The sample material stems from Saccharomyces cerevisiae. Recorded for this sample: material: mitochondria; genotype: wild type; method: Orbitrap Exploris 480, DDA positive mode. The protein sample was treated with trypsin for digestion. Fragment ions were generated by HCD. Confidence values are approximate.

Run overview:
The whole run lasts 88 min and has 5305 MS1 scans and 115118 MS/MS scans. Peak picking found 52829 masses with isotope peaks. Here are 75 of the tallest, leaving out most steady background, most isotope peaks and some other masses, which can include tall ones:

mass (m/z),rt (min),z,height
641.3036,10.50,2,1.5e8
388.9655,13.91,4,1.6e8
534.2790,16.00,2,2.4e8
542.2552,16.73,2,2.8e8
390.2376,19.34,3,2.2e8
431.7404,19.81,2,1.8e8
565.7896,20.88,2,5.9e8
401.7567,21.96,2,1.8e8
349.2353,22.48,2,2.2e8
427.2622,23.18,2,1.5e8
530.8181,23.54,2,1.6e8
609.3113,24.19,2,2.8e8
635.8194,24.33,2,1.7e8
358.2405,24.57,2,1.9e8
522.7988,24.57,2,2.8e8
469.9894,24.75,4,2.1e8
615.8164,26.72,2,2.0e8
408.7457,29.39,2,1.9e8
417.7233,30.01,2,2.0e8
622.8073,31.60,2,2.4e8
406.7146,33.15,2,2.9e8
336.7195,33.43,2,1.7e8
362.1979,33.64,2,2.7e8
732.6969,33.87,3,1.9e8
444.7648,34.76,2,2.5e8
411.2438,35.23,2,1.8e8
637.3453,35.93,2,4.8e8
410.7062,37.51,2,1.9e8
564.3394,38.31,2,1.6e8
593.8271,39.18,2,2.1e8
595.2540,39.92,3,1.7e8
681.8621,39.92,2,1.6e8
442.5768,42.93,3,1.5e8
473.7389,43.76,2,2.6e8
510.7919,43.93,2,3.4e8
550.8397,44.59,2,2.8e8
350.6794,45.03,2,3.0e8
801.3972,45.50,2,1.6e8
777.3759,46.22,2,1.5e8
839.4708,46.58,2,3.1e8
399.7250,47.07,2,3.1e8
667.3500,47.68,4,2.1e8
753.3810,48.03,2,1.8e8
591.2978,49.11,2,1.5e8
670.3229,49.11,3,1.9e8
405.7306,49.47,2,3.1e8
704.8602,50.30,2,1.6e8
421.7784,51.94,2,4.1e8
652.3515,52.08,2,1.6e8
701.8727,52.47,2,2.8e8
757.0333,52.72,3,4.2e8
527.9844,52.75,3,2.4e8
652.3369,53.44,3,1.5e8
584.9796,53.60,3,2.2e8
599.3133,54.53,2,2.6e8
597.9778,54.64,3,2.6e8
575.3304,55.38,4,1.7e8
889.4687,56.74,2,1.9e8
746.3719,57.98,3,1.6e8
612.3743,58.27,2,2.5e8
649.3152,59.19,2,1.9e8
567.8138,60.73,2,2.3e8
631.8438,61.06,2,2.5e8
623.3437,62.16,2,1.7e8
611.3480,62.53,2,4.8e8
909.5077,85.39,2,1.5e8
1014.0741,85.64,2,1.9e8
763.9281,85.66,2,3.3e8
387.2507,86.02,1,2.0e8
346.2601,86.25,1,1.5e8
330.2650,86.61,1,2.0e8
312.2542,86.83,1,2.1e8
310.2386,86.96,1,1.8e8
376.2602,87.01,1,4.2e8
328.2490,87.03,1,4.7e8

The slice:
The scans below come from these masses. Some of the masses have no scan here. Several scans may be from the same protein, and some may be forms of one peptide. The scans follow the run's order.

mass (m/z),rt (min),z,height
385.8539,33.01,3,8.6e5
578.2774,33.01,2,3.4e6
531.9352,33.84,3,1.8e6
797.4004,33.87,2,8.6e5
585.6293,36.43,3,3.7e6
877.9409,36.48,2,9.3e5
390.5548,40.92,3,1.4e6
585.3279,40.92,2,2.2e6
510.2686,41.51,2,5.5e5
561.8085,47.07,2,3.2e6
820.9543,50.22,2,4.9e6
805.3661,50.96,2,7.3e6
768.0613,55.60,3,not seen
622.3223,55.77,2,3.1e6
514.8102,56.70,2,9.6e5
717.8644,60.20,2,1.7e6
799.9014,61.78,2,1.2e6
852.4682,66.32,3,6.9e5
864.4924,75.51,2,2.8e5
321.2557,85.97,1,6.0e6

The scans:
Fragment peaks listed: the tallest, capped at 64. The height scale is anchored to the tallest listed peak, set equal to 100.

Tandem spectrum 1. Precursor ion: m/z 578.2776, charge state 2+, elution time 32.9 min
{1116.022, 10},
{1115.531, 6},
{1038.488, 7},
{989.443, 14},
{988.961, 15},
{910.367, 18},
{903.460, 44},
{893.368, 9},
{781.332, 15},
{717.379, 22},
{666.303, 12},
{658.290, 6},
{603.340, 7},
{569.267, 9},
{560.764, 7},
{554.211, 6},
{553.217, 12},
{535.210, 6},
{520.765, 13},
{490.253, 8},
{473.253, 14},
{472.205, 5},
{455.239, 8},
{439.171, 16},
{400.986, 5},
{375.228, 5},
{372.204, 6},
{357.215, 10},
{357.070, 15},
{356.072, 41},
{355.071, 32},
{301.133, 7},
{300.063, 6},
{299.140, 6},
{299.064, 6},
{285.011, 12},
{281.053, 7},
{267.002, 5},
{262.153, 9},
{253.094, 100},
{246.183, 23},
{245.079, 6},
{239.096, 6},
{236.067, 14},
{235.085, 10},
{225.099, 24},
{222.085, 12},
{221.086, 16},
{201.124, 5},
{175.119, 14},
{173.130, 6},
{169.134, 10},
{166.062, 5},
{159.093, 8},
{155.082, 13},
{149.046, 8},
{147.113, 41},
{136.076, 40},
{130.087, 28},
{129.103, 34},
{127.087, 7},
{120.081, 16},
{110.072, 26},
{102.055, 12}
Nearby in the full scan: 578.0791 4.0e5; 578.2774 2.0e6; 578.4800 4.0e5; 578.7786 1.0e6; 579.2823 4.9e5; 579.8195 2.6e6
Fragment ions: 147.113 y1, 246.183 y2, 375.228 y3, 490.253 y4, 603.340 y5, 717.379 y6, 903.460 y7, 520.765 y8²⁺, 253.094 b2, 439.171 b3, 553.217 b4, 666.303 b5, 781.332 b6, 910.367 b7, 129.103 y1-H2O, 130.087 y1-NH3, 357.215 y3-H2O, 235.085 b2-H2O, 535.210 b4-H2O, 225.099 a2, 569.267 precursor-H2O²⁺, 245.079 int(DE), 301.133 int(WN), 472.205 int(NLDE), 102.055 E immonium, 110.072 H immonium, 159.093 W immonium
Peptide call: DHWNLDEVK, probability 99%
Protein: Obg-like ATPase homolog (YLF2, P38746)

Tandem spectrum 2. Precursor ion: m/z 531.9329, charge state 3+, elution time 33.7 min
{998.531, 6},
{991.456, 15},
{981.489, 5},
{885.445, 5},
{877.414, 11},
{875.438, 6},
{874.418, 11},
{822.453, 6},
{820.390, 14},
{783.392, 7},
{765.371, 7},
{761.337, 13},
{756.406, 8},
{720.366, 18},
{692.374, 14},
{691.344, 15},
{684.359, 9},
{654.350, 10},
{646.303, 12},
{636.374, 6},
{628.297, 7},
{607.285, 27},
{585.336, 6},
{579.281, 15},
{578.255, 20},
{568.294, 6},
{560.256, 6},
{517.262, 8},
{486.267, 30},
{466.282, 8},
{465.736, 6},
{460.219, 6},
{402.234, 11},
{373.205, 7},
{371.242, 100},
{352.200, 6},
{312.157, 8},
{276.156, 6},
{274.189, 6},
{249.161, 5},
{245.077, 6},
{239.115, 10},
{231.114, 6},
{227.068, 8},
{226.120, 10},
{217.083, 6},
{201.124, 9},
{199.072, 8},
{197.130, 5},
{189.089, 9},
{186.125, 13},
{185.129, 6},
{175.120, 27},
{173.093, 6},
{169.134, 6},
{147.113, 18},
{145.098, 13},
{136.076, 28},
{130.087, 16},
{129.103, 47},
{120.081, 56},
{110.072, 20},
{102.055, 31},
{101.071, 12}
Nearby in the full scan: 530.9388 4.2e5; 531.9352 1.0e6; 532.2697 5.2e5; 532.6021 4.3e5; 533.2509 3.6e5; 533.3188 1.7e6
Fragment ions: 175.120 y1, 274.189 y2, 371.242 y3, 186.125 y3²⁺, 486.267 y4, 585.336 y5, 756.406 y7, 885.445 y8, 998.531 y9, 568.294 y10²⁺, 245.077 b2, 227.068 b2-H2O, 578.255 b5-H2O, 691.344 b6-H2O, 820.390 b7-H2O, 877.414 b8-H2O, 991.456 b9-H2O, 102.055 a1, 217.083 a2, 169.134 int(PV-CO), 197.130 int(PV), 239.115 int(TH), 312.157 int(VDP), 352.200 int(ITH), 110.072 H immonium
Peptide call: EDITHIEGNVDPVR, probability 90%
Protein: Obg-like ATPase homolog (YLF2, P38746)

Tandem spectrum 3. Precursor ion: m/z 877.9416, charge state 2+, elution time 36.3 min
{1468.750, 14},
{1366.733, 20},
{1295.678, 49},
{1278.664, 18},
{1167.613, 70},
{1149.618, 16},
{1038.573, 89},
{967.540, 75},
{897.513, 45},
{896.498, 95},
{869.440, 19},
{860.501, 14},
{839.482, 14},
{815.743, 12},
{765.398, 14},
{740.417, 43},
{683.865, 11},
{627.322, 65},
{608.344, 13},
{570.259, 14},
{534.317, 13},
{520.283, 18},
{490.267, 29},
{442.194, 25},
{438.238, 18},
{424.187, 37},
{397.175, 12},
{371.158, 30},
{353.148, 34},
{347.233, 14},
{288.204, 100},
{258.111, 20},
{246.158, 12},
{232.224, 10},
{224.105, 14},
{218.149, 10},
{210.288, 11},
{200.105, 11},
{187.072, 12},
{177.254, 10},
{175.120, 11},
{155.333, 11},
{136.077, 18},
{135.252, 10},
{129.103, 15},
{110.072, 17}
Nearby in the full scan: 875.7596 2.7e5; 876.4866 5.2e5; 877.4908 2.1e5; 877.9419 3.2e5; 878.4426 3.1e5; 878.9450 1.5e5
Fragment ions: 175.120 y1, 288.204 y2, 490.267 y4, 627.322 y5, 740.417 y6, 839.482 y7, 896.498 y8, 967.540 y9, 1038.573 y10, 1167.613 y11, 1295.678 y12, 1366.733 y13, 683.865 y13²⁺, 187.072 b2, 1149.618 y11-H2O, 1278.664 y12-NH3, 371.158 b4-H2O, 442.194 b5-H2O, 570.259 b6-H2O, 869.440 precursor-NH3²⁺, 200.105 int(AQ), 258.111 int(QE), 110.072 H immonium
Peptide call: EGTTAQEAAGVIHSDLR, probability 99%
Protein: Obg-like ATPase homolog (YLF2, P38746)

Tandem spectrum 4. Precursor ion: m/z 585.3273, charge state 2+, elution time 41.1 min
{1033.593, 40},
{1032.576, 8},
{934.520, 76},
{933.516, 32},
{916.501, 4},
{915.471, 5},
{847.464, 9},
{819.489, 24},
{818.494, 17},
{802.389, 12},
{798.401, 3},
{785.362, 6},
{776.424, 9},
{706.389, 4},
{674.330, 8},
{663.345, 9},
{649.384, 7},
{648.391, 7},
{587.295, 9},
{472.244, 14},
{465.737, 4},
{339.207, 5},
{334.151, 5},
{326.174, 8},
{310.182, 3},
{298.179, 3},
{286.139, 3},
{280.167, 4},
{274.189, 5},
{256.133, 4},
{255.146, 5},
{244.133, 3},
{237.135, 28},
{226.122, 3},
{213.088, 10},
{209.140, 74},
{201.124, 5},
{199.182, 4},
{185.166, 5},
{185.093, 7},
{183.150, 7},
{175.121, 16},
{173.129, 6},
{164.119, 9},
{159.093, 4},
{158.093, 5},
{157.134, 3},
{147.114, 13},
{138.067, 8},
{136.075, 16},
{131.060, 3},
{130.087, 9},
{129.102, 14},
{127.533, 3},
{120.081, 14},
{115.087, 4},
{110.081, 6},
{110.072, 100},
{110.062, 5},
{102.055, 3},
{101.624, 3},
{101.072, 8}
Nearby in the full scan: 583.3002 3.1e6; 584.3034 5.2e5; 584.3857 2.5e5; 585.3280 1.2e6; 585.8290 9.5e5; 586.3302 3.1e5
Fragment ions: 175.121 y1, 274.189 y2, 648.391 y5, 818.494 y7, 933.516 y8, 1032.576 y9, 237.135 b2, 158.093 y1-NH3, 916.501 y8-NH3, 334.151 b3-H2O, 209.140 a2, 286.139 int(DGI), 101.072 Q immonium, 110.072 H immonium, 120.081 F immonium
Peptide call: HVDGIFQVVR, probability 99%
Protein: a variant or close relative of Obg-like ATPase homolog (YLF2, P38746)

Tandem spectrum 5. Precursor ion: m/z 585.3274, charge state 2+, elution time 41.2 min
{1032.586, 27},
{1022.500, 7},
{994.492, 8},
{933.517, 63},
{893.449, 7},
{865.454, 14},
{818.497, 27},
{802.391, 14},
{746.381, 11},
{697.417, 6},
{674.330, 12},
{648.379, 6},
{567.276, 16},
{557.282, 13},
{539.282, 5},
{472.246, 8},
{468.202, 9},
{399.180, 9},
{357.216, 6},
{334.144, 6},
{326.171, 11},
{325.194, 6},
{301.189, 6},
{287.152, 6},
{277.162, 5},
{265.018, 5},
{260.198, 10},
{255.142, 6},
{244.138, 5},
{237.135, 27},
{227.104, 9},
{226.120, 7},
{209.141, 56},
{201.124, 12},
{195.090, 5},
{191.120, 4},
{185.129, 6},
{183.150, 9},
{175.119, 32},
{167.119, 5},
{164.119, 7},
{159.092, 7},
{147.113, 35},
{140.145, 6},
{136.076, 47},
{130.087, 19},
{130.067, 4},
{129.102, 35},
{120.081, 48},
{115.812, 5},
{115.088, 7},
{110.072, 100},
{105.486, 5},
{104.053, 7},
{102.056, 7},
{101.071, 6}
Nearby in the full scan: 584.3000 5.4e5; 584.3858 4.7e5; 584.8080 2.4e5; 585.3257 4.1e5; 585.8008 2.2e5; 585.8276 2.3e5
Same precursor as scan 4 and at about the same time. Recurring here: scan 4's b2, y1, y5, y7, y8 and y9.
Fragment ions: 175.119 y1, 648.379 y5, 818.497 y7, 933.517 y8, 1032.586 y9, 237.135 b2, 209.141 a2, 101.071 Q immonium, 110.072 H immonium, 120.081 F immonium
Peptide call: HVDGIFQVVR, probability 99%
Protein: a variant or close relative of Obg-like ATPase homolog (YLF2, P38746)

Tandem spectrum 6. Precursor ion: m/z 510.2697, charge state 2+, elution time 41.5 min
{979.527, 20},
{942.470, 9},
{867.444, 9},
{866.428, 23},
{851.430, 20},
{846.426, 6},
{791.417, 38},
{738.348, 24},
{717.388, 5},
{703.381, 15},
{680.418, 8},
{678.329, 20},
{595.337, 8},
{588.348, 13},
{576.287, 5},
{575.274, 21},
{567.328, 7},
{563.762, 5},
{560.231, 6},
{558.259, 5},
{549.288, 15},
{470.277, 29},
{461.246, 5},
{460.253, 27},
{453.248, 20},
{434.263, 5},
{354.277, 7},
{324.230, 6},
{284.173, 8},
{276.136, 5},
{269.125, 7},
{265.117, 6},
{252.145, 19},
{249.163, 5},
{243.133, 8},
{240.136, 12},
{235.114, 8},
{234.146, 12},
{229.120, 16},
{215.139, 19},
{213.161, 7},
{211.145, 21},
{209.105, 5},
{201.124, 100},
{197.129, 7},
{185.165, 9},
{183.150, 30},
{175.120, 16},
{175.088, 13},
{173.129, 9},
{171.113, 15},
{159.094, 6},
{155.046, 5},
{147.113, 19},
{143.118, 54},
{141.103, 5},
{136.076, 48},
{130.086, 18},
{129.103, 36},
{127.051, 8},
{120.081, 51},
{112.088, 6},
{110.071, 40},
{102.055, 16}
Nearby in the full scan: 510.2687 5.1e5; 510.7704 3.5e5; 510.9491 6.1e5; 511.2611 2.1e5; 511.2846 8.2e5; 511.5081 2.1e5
Fragment ions: 147.113 y1, 234.146 y2, 434.263 y4, 549.288 y5, 678.329 y6, 791.417 y7, 229.120 b2, 129.103 y1-H2O, 130.086 y1-NH3, 201.124 a2, 102.055 E immonium
Peptide call: DILEDSLSK, probability 99%
Protein: MIOREX complex component 10 (MRX10, Q05648)

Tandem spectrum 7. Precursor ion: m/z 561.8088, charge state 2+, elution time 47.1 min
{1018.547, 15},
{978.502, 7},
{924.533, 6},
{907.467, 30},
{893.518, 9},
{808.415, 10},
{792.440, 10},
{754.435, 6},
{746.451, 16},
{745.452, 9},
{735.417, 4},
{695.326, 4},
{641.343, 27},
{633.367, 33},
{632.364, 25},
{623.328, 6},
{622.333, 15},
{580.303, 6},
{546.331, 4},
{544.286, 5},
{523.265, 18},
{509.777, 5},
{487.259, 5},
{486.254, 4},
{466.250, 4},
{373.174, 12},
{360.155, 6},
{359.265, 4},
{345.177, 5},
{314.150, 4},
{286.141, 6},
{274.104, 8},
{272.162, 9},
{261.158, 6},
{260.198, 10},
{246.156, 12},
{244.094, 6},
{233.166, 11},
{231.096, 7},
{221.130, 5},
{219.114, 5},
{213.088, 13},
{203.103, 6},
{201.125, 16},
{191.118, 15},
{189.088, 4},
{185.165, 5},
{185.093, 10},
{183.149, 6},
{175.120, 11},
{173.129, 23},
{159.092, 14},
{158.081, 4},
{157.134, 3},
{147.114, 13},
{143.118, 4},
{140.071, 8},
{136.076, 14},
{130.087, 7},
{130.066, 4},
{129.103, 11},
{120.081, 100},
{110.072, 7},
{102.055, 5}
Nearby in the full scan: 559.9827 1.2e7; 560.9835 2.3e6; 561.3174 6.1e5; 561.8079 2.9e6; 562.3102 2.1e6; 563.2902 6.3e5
Fragment ions: 147.114 y1, 260.198 y2, 359.265 y3, 632.364 y6, 745.452 y7, 231.096 b2, 129.103 y1-H2O, 130.087 y1-NH3, 213.088 b2-H2O, 360.155 b3-H2O, 102.055 a1, 203.103 a2, 272.162 int(ISA), 274.104 int(SAD), 286.141 int(ADV), 373.174 int(SADV), 120.081 F immonium
Peptide call: ETFISADVIK, probability 99%
Protein: Obg-like ATPase homolog (YLF2, P38746)

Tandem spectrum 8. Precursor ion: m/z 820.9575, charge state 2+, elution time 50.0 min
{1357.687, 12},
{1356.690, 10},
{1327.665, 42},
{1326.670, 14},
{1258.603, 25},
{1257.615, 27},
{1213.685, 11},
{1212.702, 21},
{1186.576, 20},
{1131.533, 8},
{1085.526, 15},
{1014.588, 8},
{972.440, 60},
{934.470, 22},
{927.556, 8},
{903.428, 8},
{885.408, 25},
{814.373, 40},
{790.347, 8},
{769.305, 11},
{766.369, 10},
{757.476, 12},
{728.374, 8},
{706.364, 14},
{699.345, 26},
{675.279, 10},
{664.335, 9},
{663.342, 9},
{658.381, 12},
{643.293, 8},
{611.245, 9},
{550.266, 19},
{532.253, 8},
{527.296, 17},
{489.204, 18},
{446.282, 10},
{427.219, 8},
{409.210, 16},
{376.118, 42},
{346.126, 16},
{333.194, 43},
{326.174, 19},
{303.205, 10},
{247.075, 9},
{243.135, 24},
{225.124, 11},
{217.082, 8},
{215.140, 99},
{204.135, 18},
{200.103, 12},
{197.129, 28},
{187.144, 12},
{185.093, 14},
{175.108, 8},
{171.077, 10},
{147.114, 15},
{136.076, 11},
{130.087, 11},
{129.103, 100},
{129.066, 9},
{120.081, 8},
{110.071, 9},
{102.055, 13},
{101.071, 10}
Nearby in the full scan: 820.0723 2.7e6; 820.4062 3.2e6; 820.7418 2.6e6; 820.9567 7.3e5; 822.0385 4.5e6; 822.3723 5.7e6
Fragment ions: 147.114 y1, 204.135 y2, 303.205 y3, 658.381 y7, 927.556 y10, 1014.588 y11, 1212.702 y13, 129.103 y1-H2O, 130.087 y1-NH3
Peptide call: ISNNPTSGIVGLANVGK, probability 90%
Protein: Obg-like ATPase homolog (YLF2, P38746)

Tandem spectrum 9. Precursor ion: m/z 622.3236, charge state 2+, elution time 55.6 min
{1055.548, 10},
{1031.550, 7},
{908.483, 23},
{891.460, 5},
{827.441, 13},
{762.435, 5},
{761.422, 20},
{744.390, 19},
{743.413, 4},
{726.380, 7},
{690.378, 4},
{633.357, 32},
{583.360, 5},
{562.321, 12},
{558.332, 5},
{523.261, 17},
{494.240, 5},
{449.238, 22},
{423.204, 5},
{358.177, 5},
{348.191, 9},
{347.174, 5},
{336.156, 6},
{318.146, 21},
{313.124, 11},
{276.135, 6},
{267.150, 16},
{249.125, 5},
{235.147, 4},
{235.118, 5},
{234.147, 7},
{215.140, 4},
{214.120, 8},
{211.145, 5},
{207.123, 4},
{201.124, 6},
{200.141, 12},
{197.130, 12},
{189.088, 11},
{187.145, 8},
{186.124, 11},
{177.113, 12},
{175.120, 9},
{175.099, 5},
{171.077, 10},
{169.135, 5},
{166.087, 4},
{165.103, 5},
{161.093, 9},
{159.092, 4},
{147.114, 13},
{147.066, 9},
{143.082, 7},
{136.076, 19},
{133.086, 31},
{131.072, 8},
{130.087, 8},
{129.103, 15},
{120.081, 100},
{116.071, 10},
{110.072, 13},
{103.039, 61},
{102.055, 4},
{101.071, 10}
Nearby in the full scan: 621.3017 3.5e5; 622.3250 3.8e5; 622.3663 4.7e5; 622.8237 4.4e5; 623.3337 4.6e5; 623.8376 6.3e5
Fragment ions: 147.114 y1, 234.147 y2, 348.191 y3, 449.238 y4, 562.321 y5, 633.357 y6, 761.422 y7, 908.483 y8, 1055.548 y9, 189.088 b2, 336.156 b3, 129.103 y1-H2O, 130.087 y1-NH3, 743.413 y7-H2O, 744.390 y7-NH3, 891.460 y8-NH3, 171.077 b2-H2O, 318.146 b3-H2O, 161.093 a2, 187.145 int(IT-CO), 197.130 int(IT-H2O), 215.140 int(IT), 249.125 int(TF), 276.135 int(FQ), 347.174 int(FQA), 423.204 int(FFQ), 494.240 int(FFQA), 101.071 Q immonium, 120.081 F immonium
Peptide call: STFFQAITNSK, probability 99%
Protein: Obg-like ATPase homolog (YLF2, P38746)

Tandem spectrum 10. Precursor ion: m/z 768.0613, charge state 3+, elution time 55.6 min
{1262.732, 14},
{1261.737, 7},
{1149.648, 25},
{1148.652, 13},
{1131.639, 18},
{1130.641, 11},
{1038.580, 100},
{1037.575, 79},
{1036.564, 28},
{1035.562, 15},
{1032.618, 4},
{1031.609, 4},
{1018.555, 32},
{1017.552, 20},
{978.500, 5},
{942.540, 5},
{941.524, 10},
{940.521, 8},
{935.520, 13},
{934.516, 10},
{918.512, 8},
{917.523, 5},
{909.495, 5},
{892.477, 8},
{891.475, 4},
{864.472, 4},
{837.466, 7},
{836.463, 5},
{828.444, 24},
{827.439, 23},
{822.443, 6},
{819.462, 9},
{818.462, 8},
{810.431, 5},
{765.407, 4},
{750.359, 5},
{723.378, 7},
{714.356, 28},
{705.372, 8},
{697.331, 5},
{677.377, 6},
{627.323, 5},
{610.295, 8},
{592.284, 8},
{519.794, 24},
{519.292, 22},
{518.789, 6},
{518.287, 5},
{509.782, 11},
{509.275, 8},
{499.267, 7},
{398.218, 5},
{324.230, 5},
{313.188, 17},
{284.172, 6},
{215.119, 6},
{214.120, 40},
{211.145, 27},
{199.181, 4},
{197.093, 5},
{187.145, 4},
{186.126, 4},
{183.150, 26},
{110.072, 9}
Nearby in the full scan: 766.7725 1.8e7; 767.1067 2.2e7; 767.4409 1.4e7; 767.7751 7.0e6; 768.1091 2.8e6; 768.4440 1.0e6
Fragment ions: 765.407 y14²⁺, 499.267 b9²⁺, 714.356 b13²⁺, 978.500 y18-H2O²⁺, 197.093 b2-H2O
Peptide call: DVITLDDPKEDVSGPMIETVK via the M+1 peak, probability 40%
Protein: Chromatin assembly factor 1 subunit A (RLF2, Q12495), if the peptide is right

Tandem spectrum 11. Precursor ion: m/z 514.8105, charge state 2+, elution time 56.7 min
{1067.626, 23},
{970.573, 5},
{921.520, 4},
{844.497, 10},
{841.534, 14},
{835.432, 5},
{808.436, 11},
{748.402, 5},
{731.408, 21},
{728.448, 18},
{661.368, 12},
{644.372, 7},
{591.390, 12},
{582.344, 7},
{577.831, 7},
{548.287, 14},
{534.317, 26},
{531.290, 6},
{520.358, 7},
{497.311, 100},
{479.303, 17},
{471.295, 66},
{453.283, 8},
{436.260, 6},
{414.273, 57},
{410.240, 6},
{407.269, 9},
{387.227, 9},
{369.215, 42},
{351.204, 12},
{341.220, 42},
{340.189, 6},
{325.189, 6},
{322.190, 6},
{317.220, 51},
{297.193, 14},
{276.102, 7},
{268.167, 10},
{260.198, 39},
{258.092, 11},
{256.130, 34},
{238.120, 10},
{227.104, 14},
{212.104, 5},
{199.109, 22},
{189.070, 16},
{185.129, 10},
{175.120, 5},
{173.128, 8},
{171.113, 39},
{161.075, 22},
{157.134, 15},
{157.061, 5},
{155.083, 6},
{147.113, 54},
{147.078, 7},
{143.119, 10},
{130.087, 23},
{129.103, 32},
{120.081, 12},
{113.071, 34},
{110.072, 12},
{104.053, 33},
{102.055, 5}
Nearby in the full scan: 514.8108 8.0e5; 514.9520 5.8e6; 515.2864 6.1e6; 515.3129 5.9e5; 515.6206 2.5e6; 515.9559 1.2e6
Fragment ions: 175.120 y1, 531.290 y4, 644.372 y5, 731.408 y6, 844.497 y7, 185.129 b2, 157.134 a2, 102.055 E immonium
Peptide call: ALISLLNER, probability 90%
Protein: MIOREX complex component 10 (MRX10, Q05648)
Probably co-isolated: IGMSSPELHAIFLK (3+), giving 147.113 y1, 171.113 b2, 260.198 y2, 407.269 y3, 591.390 y5, 728.448 y6, 841.534 y7, 970.573 y8, 1067.626 y9

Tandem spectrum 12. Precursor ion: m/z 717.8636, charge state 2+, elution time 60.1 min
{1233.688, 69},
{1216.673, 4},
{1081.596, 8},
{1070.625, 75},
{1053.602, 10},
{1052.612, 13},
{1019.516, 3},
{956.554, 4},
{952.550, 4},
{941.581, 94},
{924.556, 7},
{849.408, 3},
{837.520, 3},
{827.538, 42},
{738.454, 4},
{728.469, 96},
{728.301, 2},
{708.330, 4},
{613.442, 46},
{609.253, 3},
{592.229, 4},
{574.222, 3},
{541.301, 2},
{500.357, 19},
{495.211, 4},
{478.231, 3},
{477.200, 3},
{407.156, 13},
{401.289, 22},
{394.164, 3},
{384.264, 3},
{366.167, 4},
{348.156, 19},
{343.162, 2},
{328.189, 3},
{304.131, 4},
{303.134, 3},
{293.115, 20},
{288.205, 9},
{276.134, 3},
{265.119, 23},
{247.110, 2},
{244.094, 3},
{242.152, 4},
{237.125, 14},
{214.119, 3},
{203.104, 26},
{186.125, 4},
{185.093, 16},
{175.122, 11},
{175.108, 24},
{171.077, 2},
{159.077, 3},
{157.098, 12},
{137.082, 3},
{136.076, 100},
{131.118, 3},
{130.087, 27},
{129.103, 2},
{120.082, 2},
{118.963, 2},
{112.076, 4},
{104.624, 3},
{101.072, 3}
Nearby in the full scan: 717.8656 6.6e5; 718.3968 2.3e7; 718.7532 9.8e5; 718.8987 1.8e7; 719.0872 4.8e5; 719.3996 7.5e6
Fragment ions: 478.231 y4, 849.408 y7, 1019.516 y9, 303.134 b3, 129.103 y1-H2O, 130.087 y1-NH3, 171.077 b2-H2O
Peptide call: STNLAVLEEAMEK, probability 55%
Protein: MIOREX complex component 10 (MRX10, Q05648), if the peptide is right
Probably co-isolated: TTYENVDLVLIR (2+), giving 203.104 b2, 288.205 y2, 366.167 b3, 401.289 y3, 495.211 b4, 500.357 y4, 609.253 b5, 613.442 y5, 728.469 y6, 827.538 y7, 941.581 y8, 1070.625 y9, 1233.688 y10

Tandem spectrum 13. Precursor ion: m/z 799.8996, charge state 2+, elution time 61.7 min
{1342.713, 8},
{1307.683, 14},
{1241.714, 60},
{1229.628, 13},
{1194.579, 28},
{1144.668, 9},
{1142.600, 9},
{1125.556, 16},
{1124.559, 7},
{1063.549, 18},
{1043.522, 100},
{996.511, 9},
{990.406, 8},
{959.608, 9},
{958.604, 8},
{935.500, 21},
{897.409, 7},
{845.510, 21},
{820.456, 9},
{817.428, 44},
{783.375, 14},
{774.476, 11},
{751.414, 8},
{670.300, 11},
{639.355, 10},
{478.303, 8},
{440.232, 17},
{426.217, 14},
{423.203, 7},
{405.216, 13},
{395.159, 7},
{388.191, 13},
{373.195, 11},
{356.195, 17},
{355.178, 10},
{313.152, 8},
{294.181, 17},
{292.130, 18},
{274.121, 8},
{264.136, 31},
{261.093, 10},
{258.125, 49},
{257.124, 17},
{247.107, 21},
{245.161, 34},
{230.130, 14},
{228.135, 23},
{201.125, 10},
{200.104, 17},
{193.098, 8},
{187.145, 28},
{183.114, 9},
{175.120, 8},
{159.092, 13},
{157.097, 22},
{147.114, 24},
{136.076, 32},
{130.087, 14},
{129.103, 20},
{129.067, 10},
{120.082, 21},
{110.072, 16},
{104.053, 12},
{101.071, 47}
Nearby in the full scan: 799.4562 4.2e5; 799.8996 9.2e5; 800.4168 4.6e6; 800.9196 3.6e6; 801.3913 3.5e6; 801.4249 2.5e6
Fragment ions: 147.114 y1, 294.181 y2, 478.303 y4, 820.456 y7, 935.500 y8, 1063.549 y9, 1194.579 y10, 1307.683 y11, 292.130 b2, 405.216 b3, 129.103 y1-H2O, 130.087 y1-NH3, 274.121 b2-H2O, 388.191 b3-NH3, 990.406 b8-H2O, 101.071 a1, 264.136 a2, 104.053 M immonium, 120.082 F immonium, 136.076 Y immonium
Peptide call: QYIMQDNDIALFK, probability 99%
Protein: Obg-like ATPase homolog (YLF2, P38746)
Probably co-isolated: WAISVPEPSQMINK (2+), giving 258.125 b2, 817.428 y7, 1043.522 y9, 1229.628 y11, 1342.713 y12

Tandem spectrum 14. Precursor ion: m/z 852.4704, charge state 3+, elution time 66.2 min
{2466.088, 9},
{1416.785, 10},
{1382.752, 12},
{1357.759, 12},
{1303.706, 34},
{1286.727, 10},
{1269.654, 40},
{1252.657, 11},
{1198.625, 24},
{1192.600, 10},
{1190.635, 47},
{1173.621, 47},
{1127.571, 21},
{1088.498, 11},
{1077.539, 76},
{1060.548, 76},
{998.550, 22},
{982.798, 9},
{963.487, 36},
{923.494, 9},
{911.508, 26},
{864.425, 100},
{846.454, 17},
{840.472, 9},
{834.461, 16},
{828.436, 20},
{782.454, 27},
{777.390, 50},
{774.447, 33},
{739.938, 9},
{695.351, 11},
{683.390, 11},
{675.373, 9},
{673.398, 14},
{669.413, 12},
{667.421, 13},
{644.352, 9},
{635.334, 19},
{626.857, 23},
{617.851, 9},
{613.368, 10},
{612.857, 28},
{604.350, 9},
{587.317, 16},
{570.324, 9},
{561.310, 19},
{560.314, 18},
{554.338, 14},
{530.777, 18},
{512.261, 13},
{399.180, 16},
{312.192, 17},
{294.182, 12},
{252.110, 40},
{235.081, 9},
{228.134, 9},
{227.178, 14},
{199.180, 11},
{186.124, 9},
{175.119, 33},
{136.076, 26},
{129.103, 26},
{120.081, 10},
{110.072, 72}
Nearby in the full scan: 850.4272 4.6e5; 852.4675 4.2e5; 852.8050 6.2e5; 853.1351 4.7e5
Fragment ions: 175.119 y1, 777.390 y6, 864.425 y7, 963.487 y8, 1077.539 y9, 1190.635 y10, 1303.706 y11, 1416.785 y12, 252.110 b2, 399.180 b3, 512.261 b4, 828.436 b7, 570.324 b10²⁺, 626.857 b11²⁺, 683.390 b12²⁺, 739.938 b13²⁺, 235.081 b2-NH3, 561.310 b10-H2O²⁺, 617.851 b11-H2O²⁺, 846.454 precursor-H2O³⁺, 199.180 int(LI-CO), 227.178 int(LI), 228.134 int(LN), 294.182 int(PTL-H2O), 312.192 int(PTL), 110.072 H immonium, 120.081 F immonium, 136.076 Y immonium
Peptide call: HNFLTSKPTLILLNVSPQDYVR, probability 90%
Protein: Obg-like ATPase homolog (YLF2, P38746)

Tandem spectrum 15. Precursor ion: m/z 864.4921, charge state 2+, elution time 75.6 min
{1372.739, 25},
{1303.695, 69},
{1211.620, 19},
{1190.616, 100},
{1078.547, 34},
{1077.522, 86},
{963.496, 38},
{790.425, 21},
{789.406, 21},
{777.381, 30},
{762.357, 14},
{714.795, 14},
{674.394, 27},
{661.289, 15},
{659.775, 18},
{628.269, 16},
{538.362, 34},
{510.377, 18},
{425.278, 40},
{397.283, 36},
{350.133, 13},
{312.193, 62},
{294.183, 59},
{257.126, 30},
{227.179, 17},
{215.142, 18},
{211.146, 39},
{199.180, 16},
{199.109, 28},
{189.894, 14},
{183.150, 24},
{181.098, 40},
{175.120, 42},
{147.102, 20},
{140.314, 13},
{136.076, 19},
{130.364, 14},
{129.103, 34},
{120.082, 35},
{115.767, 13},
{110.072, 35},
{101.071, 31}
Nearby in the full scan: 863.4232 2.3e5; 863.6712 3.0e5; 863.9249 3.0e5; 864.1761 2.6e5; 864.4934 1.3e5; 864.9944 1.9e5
Against scan 14, this peptide measures about 827.42 Da lighter. Recurring here: scan 14's y1, y6, y8, y9, y10 and y11.
Fragment ions: 175.120 y1, 777.381 y6, 963.496 y8, 1077.522 y9, 1190.616 y10, 1303.695 y11, 199.109 b2, 312.193 b3, 425.278 b4, 538.362 b5, 181.098 b2-H2O, 294.183 b3-H2O, 397.283 a4, 101.071 Q immonium, 136.076 Y immonium
Peptide call: PTLILLNVSPQDYVR, probability 99%
Protein: Obg-like ATPase homolog (YLF2, P38746)

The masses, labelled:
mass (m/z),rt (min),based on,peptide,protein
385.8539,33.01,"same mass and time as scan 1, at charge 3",DHWNLDEVK,YLF2
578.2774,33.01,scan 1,DHWNLDEVK,YLF2
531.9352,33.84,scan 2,EDITHIEGNVDPVR,YLF2
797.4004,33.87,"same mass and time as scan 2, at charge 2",EDITHIEGNVDPVR,YLF2
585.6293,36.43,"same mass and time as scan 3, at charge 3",EGTTAQEAAGVIHSDLR,YLF2
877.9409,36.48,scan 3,EGTTAQEAAGVIHSDLR,YLF2
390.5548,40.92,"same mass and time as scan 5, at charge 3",HVDGIFQVVR,a variant or close relative of YLF2
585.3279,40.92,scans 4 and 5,HVDGIFQVVR,a variant or close relative of YLF2
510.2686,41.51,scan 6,DILEDSLSK,MRX10
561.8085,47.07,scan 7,ETFISADVIK,YLF2
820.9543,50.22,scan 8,ISNNPTSGIVGLANVGK,YLF2
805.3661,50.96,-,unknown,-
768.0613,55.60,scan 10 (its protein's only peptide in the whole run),DVITLDDPKEDVSGPMIETVK via the M+1 peak (only a guess),"RLF2, if the peptide is right (rests on one peptide)"
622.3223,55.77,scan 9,STFFQAITNSK,YLF2
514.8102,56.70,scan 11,ALISLLNER,MRX10
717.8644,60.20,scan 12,STNLAVLEEAMEK (uncertain),"MRX10, if the peptide is right"
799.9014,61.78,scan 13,QYIMQDNDIALFK,YLF2
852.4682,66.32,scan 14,HNFLTSKPTLILLNVSPQDYVR,YLF2
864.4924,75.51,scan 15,PTLILLNVSPQDYVR,YLF2
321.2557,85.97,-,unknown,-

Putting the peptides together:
- Scans 1, 2, 3, 4, 5, 7, 8, 9, 13, 14 and 15: 10 peptides of Obg-like ATPase homolog (YLF2, P38746) or of its close relatives.
- Scans 6 and 11: 2 peptides of MIOREX complex component 10 (MRX10, Q05648). These scans cover residues 91-99 and 362-370 of its 414 residues. Scan 12 may belong here too.